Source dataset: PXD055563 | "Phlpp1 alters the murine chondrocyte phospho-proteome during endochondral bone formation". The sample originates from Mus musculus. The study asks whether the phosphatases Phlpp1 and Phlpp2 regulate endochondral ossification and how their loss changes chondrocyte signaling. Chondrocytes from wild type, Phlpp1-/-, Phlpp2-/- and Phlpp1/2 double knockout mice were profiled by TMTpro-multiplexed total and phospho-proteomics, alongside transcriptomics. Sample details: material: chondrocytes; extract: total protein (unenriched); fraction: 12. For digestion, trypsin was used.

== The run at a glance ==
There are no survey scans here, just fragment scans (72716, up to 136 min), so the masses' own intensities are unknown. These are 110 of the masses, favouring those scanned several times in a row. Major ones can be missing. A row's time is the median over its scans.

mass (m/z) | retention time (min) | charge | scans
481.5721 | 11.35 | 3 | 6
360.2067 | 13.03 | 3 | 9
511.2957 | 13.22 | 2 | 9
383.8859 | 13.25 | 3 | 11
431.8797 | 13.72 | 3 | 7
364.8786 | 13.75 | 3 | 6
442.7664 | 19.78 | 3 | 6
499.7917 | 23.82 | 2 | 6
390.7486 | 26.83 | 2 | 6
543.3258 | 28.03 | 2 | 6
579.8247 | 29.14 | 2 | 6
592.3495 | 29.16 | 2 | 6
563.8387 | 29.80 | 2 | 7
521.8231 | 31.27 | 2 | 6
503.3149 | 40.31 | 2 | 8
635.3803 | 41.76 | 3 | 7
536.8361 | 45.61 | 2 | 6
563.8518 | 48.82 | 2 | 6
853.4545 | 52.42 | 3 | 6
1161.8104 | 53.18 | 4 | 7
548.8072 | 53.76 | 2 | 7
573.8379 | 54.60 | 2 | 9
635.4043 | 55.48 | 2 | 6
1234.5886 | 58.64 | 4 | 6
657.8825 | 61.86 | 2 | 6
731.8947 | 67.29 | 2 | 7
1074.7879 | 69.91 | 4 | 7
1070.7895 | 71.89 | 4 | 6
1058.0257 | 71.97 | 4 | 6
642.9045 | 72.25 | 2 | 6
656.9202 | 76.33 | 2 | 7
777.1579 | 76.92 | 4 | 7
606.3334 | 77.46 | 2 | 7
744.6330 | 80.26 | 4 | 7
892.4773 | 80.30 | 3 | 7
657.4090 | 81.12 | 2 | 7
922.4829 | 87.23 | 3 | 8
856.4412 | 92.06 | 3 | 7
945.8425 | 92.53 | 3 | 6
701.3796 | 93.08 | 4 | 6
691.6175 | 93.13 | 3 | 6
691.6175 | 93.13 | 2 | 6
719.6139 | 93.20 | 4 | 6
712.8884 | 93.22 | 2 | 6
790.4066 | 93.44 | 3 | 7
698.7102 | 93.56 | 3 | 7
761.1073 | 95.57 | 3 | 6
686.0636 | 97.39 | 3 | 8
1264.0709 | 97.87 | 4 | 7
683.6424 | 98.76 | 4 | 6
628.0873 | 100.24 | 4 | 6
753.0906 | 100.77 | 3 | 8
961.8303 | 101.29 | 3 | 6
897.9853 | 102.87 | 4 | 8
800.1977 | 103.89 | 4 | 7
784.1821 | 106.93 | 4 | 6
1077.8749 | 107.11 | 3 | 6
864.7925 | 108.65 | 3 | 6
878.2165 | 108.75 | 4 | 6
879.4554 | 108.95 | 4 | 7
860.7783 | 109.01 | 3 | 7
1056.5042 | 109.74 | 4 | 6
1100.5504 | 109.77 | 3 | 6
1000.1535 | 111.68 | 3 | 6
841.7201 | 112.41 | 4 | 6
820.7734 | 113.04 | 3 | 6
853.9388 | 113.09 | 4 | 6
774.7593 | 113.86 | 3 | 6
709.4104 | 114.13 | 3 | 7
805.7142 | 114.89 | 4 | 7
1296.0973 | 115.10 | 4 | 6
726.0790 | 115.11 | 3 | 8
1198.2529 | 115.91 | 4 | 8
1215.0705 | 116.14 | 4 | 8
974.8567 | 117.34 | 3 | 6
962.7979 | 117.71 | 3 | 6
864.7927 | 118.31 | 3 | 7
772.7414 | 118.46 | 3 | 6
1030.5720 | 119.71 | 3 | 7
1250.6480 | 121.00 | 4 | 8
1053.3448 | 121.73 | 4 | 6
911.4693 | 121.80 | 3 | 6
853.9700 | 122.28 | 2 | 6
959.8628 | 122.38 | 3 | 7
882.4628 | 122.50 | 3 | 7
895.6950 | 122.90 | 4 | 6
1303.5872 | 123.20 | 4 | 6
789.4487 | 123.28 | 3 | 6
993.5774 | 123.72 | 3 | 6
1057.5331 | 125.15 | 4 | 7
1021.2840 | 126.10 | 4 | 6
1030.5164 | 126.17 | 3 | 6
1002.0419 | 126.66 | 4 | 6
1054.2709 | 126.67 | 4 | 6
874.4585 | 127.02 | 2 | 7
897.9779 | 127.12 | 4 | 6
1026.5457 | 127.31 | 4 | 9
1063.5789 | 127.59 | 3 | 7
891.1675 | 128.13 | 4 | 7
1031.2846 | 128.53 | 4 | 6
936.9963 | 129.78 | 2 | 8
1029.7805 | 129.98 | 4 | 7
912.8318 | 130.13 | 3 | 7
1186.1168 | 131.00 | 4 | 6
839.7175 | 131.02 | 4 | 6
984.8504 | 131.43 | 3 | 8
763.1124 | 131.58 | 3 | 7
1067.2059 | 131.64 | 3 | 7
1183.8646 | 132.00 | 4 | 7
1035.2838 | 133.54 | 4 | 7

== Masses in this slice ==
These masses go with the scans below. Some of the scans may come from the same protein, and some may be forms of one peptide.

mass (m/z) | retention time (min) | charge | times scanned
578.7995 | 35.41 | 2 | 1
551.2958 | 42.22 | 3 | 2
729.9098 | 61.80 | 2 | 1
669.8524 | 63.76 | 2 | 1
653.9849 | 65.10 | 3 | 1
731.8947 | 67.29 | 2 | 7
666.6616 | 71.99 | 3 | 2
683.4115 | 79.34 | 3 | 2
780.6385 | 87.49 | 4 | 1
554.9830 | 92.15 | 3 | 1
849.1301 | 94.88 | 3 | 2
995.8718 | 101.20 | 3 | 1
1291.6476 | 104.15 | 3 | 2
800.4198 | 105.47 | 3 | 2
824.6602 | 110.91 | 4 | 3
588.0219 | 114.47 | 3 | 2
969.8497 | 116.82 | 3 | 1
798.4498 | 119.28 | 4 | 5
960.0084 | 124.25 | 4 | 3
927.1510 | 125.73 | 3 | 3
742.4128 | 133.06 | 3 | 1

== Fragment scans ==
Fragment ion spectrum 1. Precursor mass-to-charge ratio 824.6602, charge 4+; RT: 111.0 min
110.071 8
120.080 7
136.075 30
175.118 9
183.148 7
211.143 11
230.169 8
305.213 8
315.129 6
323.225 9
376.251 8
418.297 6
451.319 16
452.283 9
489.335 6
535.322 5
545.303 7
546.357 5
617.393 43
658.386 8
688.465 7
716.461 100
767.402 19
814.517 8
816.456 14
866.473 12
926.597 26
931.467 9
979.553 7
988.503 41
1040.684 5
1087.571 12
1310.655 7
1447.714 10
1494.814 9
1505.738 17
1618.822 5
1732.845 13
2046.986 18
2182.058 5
Interpreted peaks:
ion	m/z
y1	175.118
y4	545.303
y5	658.386
y7	816.456
y9	988.503
y10	1087.571
b1	452.283
b3	767.402
b4	866.473
b5	979.553
b8	1310.655
b9	1447.714
b12	1732.845
int(DQA)	315.129
imm. H	110.071
imm. F	120.080
imm. Y	136.075
whole tag	305.213
Likeliest peptide: [+304.2071]-FWEVISDEHGIDQAGGYVGDSALQLER
Chance of being right: 99%
Close rivals: none in contention
Protein: Tubulin beta-6 chain (Tubb6, Q922F4)

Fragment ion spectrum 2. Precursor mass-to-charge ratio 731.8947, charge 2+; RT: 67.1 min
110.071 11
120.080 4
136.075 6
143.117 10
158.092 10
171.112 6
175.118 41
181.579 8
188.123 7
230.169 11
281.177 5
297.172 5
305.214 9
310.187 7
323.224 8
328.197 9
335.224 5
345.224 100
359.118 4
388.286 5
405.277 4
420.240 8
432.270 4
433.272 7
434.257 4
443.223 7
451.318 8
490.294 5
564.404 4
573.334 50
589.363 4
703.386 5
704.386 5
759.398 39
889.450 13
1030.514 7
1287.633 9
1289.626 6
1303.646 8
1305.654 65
Interpreted peaks:
ion	m/z
y1	175.118
y3	345.224
y5	573.334
y7	759.398
y10	1030.514
b1	433.272
b2	490.294
b3	589.363
b4	704.386
y1-NH3	158.092
y3-NH3	328.197
y4-NH3	443.223
a1	405.277
int(GL-CO)	143.117
int(GL)	171.112
whole tag	305.214
Likeliest peptide: [+304.2071]-QGVDADIN[+0.9840]GLR
Chance of being right: 99%
Close rivals: none in contention
Protein: Keratin, type I cytoskeletal 9 (KRT9, P35527, Homo sapiens) (or a close relative), a common contaminant

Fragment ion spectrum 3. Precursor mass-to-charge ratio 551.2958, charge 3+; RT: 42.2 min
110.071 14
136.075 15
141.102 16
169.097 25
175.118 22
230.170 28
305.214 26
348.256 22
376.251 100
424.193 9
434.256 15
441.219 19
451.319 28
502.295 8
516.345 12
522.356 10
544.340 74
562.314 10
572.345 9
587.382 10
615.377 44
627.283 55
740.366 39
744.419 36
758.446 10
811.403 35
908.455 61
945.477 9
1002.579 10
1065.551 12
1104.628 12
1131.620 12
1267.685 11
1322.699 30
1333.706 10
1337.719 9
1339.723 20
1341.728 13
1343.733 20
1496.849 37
Interpreted peaks:
ion	m/z
y1	175.118
y3	441.219
y5	627.283
y6	740.366
y7	811.403
y8	908.455
b1	376.251
b3	544.340
b4	615.377
b5	744.419
y3-NH3	424.193
a1	348.256
a3	516.345
a4	587.382
int(PA-CO)	141.102
int(PA)	169.097
imm. H	110.071
whole tag	305.214
Likeliest peptide: [+304.2071]-APAAEPAIGEHER
Chance of being right: 99%
Close rivals: none in contention
Protein: CCAAT/enhancer-binding protein beta (Cebpb, P28033)

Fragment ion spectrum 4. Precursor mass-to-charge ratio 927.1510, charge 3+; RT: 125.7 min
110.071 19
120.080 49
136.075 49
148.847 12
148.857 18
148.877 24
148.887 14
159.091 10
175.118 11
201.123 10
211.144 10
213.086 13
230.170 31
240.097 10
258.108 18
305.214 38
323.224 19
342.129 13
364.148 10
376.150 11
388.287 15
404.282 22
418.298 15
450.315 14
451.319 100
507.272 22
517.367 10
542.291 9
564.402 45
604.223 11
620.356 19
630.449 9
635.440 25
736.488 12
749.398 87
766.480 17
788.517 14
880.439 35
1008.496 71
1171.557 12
Interpreted peaks:
ion	m/z
y1	451.319
y2	564.402
y3	635.440
y4	766.480
b2	507.272
b3	620.356
b4	749.398
b5	880.439
b6	1008.496
b7	1171.557
int(QE-H2O)	240.097
int(QE)	258.108
imm. Y	136.075
whole tag	305.214
Likeliest peptide: [+304.2071]-SDLEMQYETLQEELMALK[+304.2071]
Chance of being right: 99%
Close rivals: none in contention
Protein: Keratin, type I cytoskeletal 9 (KRT9, P35527, Homo sapiens) (or a close relative), a common contaminant

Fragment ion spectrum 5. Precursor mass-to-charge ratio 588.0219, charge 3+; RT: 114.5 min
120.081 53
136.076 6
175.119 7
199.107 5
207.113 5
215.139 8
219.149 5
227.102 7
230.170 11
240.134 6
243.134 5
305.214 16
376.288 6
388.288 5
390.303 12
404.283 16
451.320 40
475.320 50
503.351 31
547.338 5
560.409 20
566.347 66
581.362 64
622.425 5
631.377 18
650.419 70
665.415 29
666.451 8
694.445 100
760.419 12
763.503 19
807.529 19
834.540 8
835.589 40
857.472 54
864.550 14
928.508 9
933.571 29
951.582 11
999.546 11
Interpreted peaks:
ion	m/z
y1	175.119
y5	631.377
y6	760.419
y7	857.472
y8	928.508
y9	999.546
b1	404.283
b2	503.351
b3	650.419
b4	763.503
b5	834.540
a1	376.288
a3	622.425
int(AAP)	240.134
imm. F	120.081
whole tag	305.214
Likeliest peptide: [+304.2071]-VVFIAAPELETLR
Chance of being right: 99%
Close rivals: none in contention
Protein: Protein PALS2 (Pals2, Q9JLB0)

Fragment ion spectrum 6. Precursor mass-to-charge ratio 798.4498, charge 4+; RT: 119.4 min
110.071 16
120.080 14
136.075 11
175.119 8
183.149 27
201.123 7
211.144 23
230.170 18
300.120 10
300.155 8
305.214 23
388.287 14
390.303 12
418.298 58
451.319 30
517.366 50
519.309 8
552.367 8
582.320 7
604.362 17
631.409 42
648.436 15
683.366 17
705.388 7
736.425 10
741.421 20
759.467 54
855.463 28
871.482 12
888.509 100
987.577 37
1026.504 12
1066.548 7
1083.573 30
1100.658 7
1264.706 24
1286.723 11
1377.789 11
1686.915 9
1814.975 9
Interpreted peaks:
ion	m/z
y1	451.319
y4	736.425
b2	582.320
b3	683.366
b6	1026.504
b9	1686.915
b10	1814.975
imm. Y	136.075
whole tag	305.214
Likeliest peptide: [+304.2071]-YNTIDDLK[+304.2071]DQIVDLTVGNNK[+304.2071]
Chance of being right: 90%
Close rivals: none in contention
Protein: Keratin, type I cytoskeletal 9 (KRT9, P35527, Homo sapiens) (or a close relative), a common contaminant

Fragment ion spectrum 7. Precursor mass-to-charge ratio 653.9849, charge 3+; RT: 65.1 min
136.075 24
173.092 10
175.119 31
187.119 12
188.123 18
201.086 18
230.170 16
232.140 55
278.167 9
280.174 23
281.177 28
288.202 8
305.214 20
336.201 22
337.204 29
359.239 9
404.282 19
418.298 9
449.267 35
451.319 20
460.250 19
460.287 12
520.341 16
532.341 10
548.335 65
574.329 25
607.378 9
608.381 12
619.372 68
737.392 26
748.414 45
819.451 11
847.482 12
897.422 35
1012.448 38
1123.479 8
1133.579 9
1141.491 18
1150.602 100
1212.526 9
Interpreted peaks:
ion	m/z
y1	175.119
y2	288.202
y3	359.239
y4	460.287
y5	574.329
y6	737.392
y7	897.422
y8	1012.448
y9	1141.491
y10	1212.526
b2	449.267
b3	548.335
b4	619.372
b5	748.414
b6	819.451
y9-H2O	1123.479
a3	520.341
int(TA)	173.092
int(AE)	201.086
imm. Y	136.075
whole tag	305.214
Likeliest peptide: [+304.2071]-GSVAEAEDC[+57.0215]YNTALR
Chance of being right: 99%
Close rivals: none in contention
Protein: UDP-N-acetylglucosamine--peptide N-acetylglucosaminyltransferase 110 kDa subunit (Ogt, Q8CGY8)

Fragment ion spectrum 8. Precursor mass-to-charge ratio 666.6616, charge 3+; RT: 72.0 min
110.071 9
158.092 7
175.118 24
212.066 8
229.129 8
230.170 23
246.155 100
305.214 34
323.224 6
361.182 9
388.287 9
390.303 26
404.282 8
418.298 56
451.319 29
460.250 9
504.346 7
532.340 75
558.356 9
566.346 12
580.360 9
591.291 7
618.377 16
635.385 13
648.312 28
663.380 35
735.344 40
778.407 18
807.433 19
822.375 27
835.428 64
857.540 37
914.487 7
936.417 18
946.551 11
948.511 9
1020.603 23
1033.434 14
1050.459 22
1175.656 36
Interpreted peaks:
ion	m/z
y1	175.118
y2	246.155
y3	361.182
y4	460.250
y5	591.291
y6	648.312
y7	735.344
y8	822.375
y9	936.417
y10	1050.459
b1	418.298
b2	532.340
b3	663.380
b4	778.407
b5	835.428
b6	948.511
y1-NH3	158.092
y2-NH3	229.129
y10-NH3	1033.434
a1	390.303
a2	504.346
a3	635.385
a5	807.433
whole tag	305.214
Likeliest peptide: [+304.2071]-INMN[+0.9840]GINNSSGMVDAR
Chance of being right: 99%
Close rivals: none in contention
Protein: Ubiquitin-conjugating enzyme E2 variant 2 (Ube2v2, Q9D2M8)

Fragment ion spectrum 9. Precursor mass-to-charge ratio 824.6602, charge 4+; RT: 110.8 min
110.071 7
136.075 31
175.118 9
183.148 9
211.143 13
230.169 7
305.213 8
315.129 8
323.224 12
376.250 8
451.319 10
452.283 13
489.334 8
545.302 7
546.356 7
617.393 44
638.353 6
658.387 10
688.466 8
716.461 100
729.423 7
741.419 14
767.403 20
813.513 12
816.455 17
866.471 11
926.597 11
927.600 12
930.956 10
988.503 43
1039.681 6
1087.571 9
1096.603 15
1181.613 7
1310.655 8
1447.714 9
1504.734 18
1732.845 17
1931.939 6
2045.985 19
The same precursor as scan 1 and at about the same time. Recurring here: scan 1's b9, b12, y1, y4, y5, y7, y9 and y10.
Interpreted peaks:
ion	m/z
y1	175.118
y4	545.302
y5	658.387
y6	729.423
y7	816.455
y9	988.503
y10	1087.571
b1	452.283
b3	767.403
b4	866.471
b7	1181.613
b8	1310.655
b9	1447.714
b10	1504.734
b12	1732.845
b13++	930.956
b14	1931.939
b16	2045.985
int(DQA)	315.129
imm. H	110.071
imm. Y	136.075
whole tag	305.213
Likeliest peptide: [+304.2071]-FWEVISDEHGIDQAGGYVGDSALQLER
Chance of being right: 99%
Close rivals: none in contention
Protein: Tubulin beta-6 chain (Tubb6, Q922F4)

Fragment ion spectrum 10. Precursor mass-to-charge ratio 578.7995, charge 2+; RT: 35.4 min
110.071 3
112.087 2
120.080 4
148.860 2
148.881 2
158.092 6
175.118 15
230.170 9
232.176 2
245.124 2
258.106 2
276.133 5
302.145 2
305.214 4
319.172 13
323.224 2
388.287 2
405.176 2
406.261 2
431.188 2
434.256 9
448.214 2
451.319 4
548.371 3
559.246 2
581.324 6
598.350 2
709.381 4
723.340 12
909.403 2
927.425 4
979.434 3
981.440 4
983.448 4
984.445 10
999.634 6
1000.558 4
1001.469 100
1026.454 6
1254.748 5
Interpreted peaks:
ion	m/z
y1	175.118
y3	319.172
y4	448.214
y6	723.340
b1	434.256
b2	581.324
b3	709.381
y1-NH3	158.092
y2-NH3	245.124
y3-NH3	302.145
y4-NH3	431.188
y5-NH3	559.246
a1	406.261
int(FQE)	405.176
imm. R-NH3	112.087
imm. F	120.080
whole tag	305.214
Likeliest peptide: [+304.2071]-EFQEGSR
Chance of being right: 99%
Close rivals: none in contention
Protein: Nuclear distribution protein nudE-like 1 (Ndel1, Q9ERR1) (or a close relative)

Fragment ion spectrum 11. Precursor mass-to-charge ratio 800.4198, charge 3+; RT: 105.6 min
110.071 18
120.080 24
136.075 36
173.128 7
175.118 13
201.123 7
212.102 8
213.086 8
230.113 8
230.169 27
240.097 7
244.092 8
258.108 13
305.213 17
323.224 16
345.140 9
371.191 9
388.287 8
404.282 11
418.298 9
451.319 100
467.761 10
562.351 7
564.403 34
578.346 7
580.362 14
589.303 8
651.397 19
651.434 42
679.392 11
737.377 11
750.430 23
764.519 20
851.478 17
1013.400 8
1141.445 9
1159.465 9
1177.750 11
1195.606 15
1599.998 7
Interpreted peaks:
ion	m/z
y1	451.319
y2	564.403
y3	651.434
y4	764.519
b2	258.108
b3	371.191
b9	1159.465
b2-H2O	240.097
b8-NH3	1013.400
b9-H2O	1141.445
a2	230.113
int(SL-CO)	173.128
int(SL)	201.123
imm. Y	136.075
whole tag	305.213
Likeliest peptide: QEIEC[+57.0215]QNQEYSLLLSIK[+304.2071]
Chance of being right: 90%
Close rivals: none in contention
Protein: Keratin, type I cytoskeletal 9 (KRT9, P35527, Homo sapiens) (or a close relative), a common contaminant

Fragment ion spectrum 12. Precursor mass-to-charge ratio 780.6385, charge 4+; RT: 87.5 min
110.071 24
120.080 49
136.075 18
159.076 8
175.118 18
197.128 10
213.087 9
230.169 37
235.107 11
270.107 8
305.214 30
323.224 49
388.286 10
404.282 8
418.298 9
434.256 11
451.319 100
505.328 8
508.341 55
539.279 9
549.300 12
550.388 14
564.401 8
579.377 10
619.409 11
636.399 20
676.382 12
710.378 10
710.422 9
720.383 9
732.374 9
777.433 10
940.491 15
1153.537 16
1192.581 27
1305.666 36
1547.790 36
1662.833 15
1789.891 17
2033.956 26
Interpreted peaks:
ion	m/z
y1	451.319
y2	508.341
y3	579.377
y4	636.399
b1	434.256
b3	676.382
b4	777.433
b5	940.491
b6++	539.279
b7	1192.581
b8	1305.666
b10	1547.790
b13	1789.891
b15	2033.956
imm. H	110.071
imm. F	120.080
imm. Y	136.075
whole tag	305.214
Likeliest peptide: [+304.2071]-EIETYHN[+0.9840]LLEGGQEDFESSGAGK[+304.2071]
Chance of being right: 99%
Close rivals: none in contention
Protein: Keratin, type I cytoskeletal 9 (KRT9, P35527, Homo sapiens) (or a close relative), a common contaminant

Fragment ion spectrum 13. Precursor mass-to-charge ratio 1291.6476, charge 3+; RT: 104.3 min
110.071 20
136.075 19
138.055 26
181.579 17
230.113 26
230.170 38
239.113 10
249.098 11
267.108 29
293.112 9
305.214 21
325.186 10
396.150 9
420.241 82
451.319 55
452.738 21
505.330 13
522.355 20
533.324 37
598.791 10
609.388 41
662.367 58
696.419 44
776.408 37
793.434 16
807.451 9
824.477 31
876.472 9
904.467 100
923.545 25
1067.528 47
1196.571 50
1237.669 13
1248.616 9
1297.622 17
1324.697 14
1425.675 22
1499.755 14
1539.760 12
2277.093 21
Interpreted peaks:
ion	m/z
y1	451.319
y2	522.355
y3	609.388
y4	696.419
y5	824.477
y6	923.545
y9	1237.669
y10	1324.697
b1	420.241
b2	533.324
b3	662.367
b4	776.408
b5	904.467
b6	1067.528
b7	1196.571
b8	1297.622
b9	1425.675
y5-NH3	807.451
a2	505.330
a5	876.472
int(TQ)	230.113
int(EH-CO)	239.113
int(EH-H2O)	249.098
int(EH)	267.108
int(YE)	293.112
int(EHE)	396.150
imm. H	110.071
imm. Y	136.075
whole tag	305.214
Likeliest peptide: [+304.2071]-DIENQYETQITQIEHEVSSSGQEVQSSAK[+304.2071]
Chance of being right: 99%
Close rivals: none in contention
Protein: Keratin, type I cytoskeletal 9 (KRT9, P35527, Homo sapiens) (or a close relative), a common contaminant

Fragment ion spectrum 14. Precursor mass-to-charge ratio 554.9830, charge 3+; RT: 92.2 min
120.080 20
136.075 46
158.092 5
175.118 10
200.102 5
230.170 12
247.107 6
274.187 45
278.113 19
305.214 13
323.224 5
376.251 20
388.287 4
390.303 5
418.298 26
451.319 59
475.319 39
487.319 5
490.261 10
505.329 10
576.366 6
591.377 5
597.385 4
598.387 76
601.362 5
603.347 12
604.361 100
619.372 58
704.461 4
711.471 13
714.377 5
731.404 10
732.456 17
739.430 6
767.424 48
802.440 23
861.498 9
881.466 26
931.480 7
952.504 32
Interpreted peaks:
ion	m/z
y1	175.118
y2	274.187
y4	490.261
y5	603.347
y6	731.404
y7	802.440
y8	931.480
b1	418.298
b2	505.329
b3	619.372
b4	732.456
b5	861.498
y1-NH3	158.092
y6-NH3	714.377
b2-H2O	487.319
b3-H2O	601.362
a1	390.303
a3	591.377
a4	704.461
whole tag	305.214
Likeliest peptide: [+304.2071]-ISNLEAQITDVR
Chance of being right: 99%
Close rivals: none in contention
Protein: Keratin, type I cytoskeletal 9 (KRT9, P35527, Homo sapiens) (or a close relative), a common contaminant

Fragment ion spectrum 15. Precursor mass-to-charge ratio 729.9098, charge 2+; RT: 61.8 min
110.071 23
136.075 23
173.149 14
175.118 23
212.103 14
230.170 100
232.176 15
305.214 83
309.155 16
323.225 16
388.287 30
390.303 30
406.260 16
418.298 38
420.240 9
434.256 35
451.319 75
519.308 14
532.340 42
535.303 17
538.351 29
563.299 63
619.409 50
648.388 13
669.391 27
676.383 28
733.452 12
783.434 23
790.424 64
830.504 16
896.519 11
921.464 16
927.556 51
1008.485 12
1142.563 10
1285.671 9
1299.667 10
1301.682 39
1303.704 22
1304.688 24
Interpreted peaks:
ion	m/z
y1	451.319
y2	538.351
y3	669.391
y4	783.434
y5	896.519
b1	434.256
b2	563.299
b3	676.383
b4	790.424
b5	921.464
a1	406.260
a2	535.303
a3	648.388
whole tag	305.214
Likeliest peptide: [+304.2071]-EELNMSK[+304.2071]
Chance of being right: 99%
Close rivals: none in contention
Protein: Deubiquitinating protein VCPIP1 (Vcpip1, Q8CDG3)

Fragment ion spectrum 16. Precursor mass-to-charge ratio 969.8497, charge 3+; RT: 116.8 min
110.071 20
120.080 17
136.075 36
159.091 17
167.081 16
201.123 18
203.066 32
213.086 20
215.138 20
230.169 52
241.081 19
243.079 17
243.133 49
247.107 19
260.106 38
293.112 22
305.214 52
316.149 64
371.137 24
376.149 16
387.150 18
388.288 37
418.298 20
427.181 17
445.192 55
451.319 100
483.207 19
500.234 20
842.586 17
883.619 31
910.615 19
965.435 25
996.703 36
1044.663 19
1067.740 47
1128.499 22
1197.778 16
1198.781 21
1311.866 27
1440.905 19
Interpreted peaks:
ion	m/z
y1	451.319
y2	883.619
y3	996.703
y4	1067.740
y5	1198.781
y6	1311.866
y7	1440.905
b2	203.066
b3	316.149
b4	445.192
b4-H2O	427.181
int(TL)	215.138
int(LE)	243.133
int(MQ)	260.106
int(YE)	293.112
int(QEE)	387.150
int(LQEE)	500.234
imm. Y	136.075
whole tag	305.214
Likeliest peptide: SDLEMQYETLQEELMALK[+304.2071]K[+304.2071]
Chance of being right: 99%
Close rivals: none in contention
Protein: Keratin, type I cytoskeletal 9 (KRT9, P35527, Homo sapiens) (or a close relative), a common contaminant

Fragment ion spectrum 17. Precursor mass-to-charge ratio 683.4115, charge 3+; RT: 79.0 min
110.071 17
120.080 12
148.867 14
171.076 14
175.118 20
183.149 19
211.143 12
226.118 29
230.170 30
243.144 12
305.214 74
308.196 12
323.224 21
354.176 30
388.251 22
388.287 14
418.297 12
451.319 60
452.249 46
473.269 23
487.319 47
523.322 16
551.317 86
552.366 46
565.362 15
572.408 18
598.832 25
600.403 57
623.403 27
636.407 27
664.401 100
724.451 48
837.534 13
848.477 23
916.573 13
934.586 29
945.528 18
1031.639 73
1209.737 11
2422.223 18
Interpreted peaks:
ion	m/z
y1	451.319
y2	552.366
y3	623.403
y4	724.451
y5	837.534
y6	934.586
y7	1031.639
b1	452.249
b2	551.317
b3	664.401
y6-H2O	916.573
b2-CH4SO	487.319
b3-CH4SO	600.403
a2	523.322
a3	636.407
int(IP-CO)	183.149
int(IP)	211.143
int(PQ)	226.118
int(PPL)	308.196
int(PQQ)	354.176
whole tag	305.214
Likeliest peptide: [+304.2071]-M[+15.9949]VIPQQPPLTATK[+304.2071]
Chance of being right: 90%
Close rivals: none in contention
Protein: Lipoma-preferred partner homolog (Lpp, Q8BFW7)

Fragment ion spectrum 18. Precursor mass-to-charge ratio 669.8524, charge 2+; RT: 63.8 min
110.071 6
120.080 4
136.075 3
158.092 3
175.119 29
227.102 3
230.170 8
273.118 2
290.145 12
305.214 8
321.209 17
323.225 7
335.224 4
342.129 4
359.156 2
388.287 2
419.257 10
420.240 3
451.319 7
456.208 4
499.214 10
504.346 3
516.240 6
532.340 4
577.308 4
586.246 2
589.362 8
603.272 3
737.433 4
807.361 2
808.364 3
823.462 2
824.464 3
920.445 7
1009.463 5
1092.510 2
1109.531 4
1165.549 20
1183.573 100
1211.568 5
Interpreted peaks:
ion	m/z
y1	175.119
y2	290.145
y4	516.240
y5	603.272
y7	807.361
y8	920.445
b1	419.257
b2	532.340
b3	589.362
b5	823.462
y1-NH3	158.092
y2-NH3	273.118
y4-NH3	499.214
y5-NH3	586.246
a2	504.346
int(PED)	342.129
imm. F	120.080
whole tag	305.214
Likeliest peptide: [+304.2071]-NLGFSPEDR
Chance of being right: 99%
Close rivals: none in contention
Protein: Bifunctional 3'-phosphoadenosine 5'-phosphosulfate synthase 1 (Papss1, Q60967)

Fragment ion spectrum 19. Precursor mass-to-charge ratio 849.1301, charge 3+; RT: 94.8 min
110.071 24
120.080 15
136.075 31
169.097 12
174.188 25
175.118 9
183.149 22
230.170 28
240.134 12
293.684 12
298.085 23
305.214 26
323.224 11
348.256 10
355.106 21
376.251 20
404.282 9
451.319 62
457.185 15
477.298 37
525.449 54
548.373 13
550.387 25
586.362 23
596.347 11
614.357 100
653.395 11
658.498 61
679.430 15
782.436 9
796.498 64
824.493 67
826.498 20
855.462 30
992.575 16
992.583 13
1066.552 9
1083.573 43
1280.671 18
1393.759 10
Interpreted peaks:
ion	m/z
y1	451.319
y2	550.387
y3	679.430
y4	826.498
b1	376.251
b2	477.298
b3	614.357
b5	824.493
b7	992.583
b10	1280.671
b11	1393.759
b3-H2O	596.347
a1	348.256
a3	586.362
a5	796.498
int(PA)	169.097
int(PAA)	240.134
int(PAAC[+57.0215]G)	457.185
imm. H	110.071
imm. F	120.080
imm. Y	136.075
whole tag	305.214
Likeliest peptide: [+304.2071]-ATHPIPAAC[+57.0215]GIYYFEVK[+304.2071]
Chance of being right: 99%
Close rivals: none in contention
Protein: Ran-binding protein 9 (Ranbp9, P69566) (or a close relative)

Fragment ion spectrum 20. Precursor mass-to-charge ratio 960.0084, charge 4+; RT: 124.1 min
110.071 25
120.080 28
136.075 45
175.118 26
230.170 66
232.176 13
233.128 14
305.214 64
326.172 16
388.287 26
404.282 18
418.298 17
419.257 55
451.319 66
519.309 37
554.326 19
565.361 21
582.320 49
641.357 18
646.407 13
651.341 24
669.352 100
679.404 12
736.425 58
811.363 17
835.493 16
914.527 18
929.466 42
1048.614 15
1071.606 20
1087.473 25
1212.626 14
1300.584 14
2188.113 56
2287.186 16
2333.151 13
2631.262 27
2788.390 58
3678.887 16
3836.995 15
Interpreted peaks:
ion	m/z
y1	451.319
y2	565.361
y3	679.404
y4	736.425
y5	835.493
b1	419.257
b2	582.320
b3	669.352
b5	929.466
b14	2333.151
b18	2788.390
b3-H2O	651.341
a2	554.326
a3	641.357
p	3836.995
imm. Y	136.075
whole tag	305.214
Likeliest peptide: [+304.2071]-NYSPYYNTIDDLK[+304.2071]DQIVDLTVGNNK[+304.2071] plus a sodium ion in place of a proton (+21.982 Da), site not determined
Chance of being right: 40%
Close rivals: none in contention
Protein: Keratin, type I cytoskeletal 9 (KRT9, P35527, Homo sapiens) (or a close relative), a common contaminant, if the peptide is right

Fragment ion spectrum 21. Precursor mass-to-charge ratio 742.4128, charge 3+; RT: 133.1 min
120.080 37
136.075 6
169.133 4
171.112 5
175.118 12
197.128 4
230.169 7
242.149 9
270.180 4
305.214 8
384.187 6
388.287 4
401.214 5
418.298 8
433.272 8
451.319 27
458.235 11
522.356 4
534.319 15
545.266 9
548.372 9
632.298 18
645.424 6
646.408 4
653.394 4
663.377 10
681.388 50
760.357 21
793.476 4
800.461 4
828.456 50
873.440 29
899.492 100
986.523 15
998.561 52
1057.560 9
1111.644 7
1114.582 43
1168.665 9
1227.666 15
Interpreted peaks:
ion	m/z
y1	175.118
y3	401.214
y4	458.235
y5	545.266
y6	632.298
y7	760.357
y8	873.440
y9	986.523
y10	1057.560
y11	1114.582
y12	1227.666
b1	433.272
b2	534.319
b3	681.388
b4	828.456
b5	899.492
b6	998.561
b7	1111.644
b8	1168.665
y3-NH3	384.187
b3-H2O	663.377
a3	653.394
a4	800.461
int(AV)	171.112
int(LQ)	242.149
int(VIG)	270.180
imm. F	120.080
whole tag	305.214
Likeliest peptide: [+304.2071]-QTFFAVIGALLQSSGPER
Chance of being right: 99%
Close rivals: none in contention
Protein: Large ribosomal subunit protein mL44 (Mrpl44, Q9CY73)

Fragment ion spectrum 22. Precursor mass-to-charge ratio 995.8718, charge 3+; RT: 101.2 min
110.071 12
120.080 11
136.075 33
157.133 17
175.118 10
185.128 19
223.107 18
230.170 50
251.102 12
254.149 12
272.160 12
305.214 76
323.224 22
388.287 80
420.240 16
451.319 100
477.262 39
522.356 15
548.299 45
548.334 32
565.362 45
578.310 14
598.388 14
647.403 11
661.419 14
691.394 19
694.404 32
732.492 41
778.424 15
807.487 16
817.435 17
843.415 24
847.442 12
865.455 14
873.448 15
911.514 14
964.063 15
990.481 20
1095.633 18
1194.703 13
Interpreted peaks:
ion	m/z
y1	451.319
y2	565.362
y3	694.404
y4	807.487
b2	185.128
b3	272.160
b7	1095.633
b8	1194.703
y2-NH3	548.334
b3-H2O	254.149
a2	157.133
int(DK[+304.2071]V)	647.403
int(LDK[+304.2071])	661.419
imm. Y	136.075
whole tag	305.214
Likeliest peptide: LASYLDK[+304.2071]VQALEEANNDLENK[+304.2071]
Chance of being right: 90%
Close rivals: none in contention
Protein: Keratin, type I cytoskeletal 9 (KRT9, P35527, Homo sapiens) (or a close relative), a common contaminant

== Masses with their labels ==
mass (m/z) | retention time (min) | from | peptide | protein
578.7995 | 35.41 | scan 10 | [+304.2071]-EFQEGSR | Ndel1 (or a close relative)
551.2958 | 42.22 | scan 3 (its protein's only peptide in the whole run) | [+304.2071]-APAAEPAIGEHER | Cebpb (rests on one peptide)
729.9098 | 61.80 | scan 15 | [+304.2071]-EELNMSK[+304.2071] | Vcpip1
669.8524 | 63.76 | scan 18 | [+304.2071]-NLGFSPEDR | Papss1
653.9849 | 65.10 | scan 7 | [+304.2071]-GSVAEAEDC[+57.0215]YNTALR | Ogt
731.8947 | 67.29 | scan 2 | [+304.2071]-QGVDADIN[+0.9840]GLR | KRT9 of Homo sapiens (or a close relative), a contaminant
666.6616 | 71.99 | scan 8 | [+304.2071]-INMN[+0.9840]GINNSSGMVDAR | Ube2v2
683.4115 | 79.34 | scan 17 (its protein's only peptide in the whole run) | [+304.2071]-M[+15.9949]VIPQQPPLTATK[+304.2071] | Lpp (rests on one peptide)
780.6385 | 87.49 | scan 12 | [+304.2071]-EIETYHN[+0.9840]LLEGGQEDFESSGAGK[+304.2071] | KRT9 of Homo sapiens (or a close relative), a contaminant
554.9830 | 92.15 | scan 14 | [+304.2071]-ISNLEAQITDVR | KRT9 of Homo sapiens (or a close relative), a contaminant
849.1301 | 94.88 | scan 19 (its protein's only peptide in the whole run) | [+304.2071]-ATHPIPAAC[+57.0215]GIYYFEVK[+304.2071] | Ranbp9 (or a close relative) (rests on one peptide)
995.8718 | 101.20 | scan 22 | LASYLDK[+304.2071]VQALEEANNDLENK[+304.2071] | KRT9 of Homo sapiens (or a close relative), a contaminant
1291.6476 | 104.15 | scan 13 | [+304.2071]-DIENQYETQITQIEHEVSSSGQEVQSSAK[+304.2071] | KRT9 of Homo sapiens (or a close relative), a contaminant
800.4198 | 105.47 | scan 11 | QEIEC[+57.0215]QNQEYSLLLSIK[+304.2071] | KRT9 of Homo sapiens (or a close relative), a contaminant
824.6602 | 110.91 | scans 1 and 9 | [+304.2071]-FWEVISDEHGIDQAGGYVGDSALQLER | Tubb6
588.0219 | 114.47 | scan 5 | [+304.2071]-VVFIAAPELETLR | Pals2
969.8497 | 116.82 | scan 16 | SDLEMQYETLQEELMALK[+304.2071]K[+304.2071] | KRT9 of Homo sapiens (or a close relative), a contaminant
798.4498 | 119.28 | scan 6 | [+304.2071]-YNTIDDLK[+304.2071]DQIVDLTVGNNK[+304.2071] | KRT9 of Homo sapiens (or a close relative), a contaminant
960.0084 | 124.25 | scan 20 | [+304.2071]-NYSPYYNTIDDLK[+304.2071]DQIVDLTVGNNK[+304.2071] and a sodium ion in place of a proton (+21.982 Da), position not fixed by the fragments (only a guess) | KRT9 of Homo sapiens (or a close relative), a contaminant, if the peptide is right
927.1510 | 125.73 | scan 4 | [+304.2071]-SDLEMQYETLQEELMALK[+304.2071] | KRT9 of Homo sapiens (or a close relative), a contaminant
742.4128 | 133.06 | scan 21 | [+304.2071]-QTFFAVIGALLQSSGPER | Mrpl44

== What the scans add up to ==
- Scans 2, 4, 6, 11, 12, 13, 14, 16 and 22: 9 peptides of Keratin, type I cytoskeletal 9 (KRT9, P35527, Homo sapiens), a common contaminant. These scans cover residues 164-184, 205-224, 251-261, 272-290, 340-368, 416-444 and 450-472 of its 623 residues. Scan 20 may belong here too.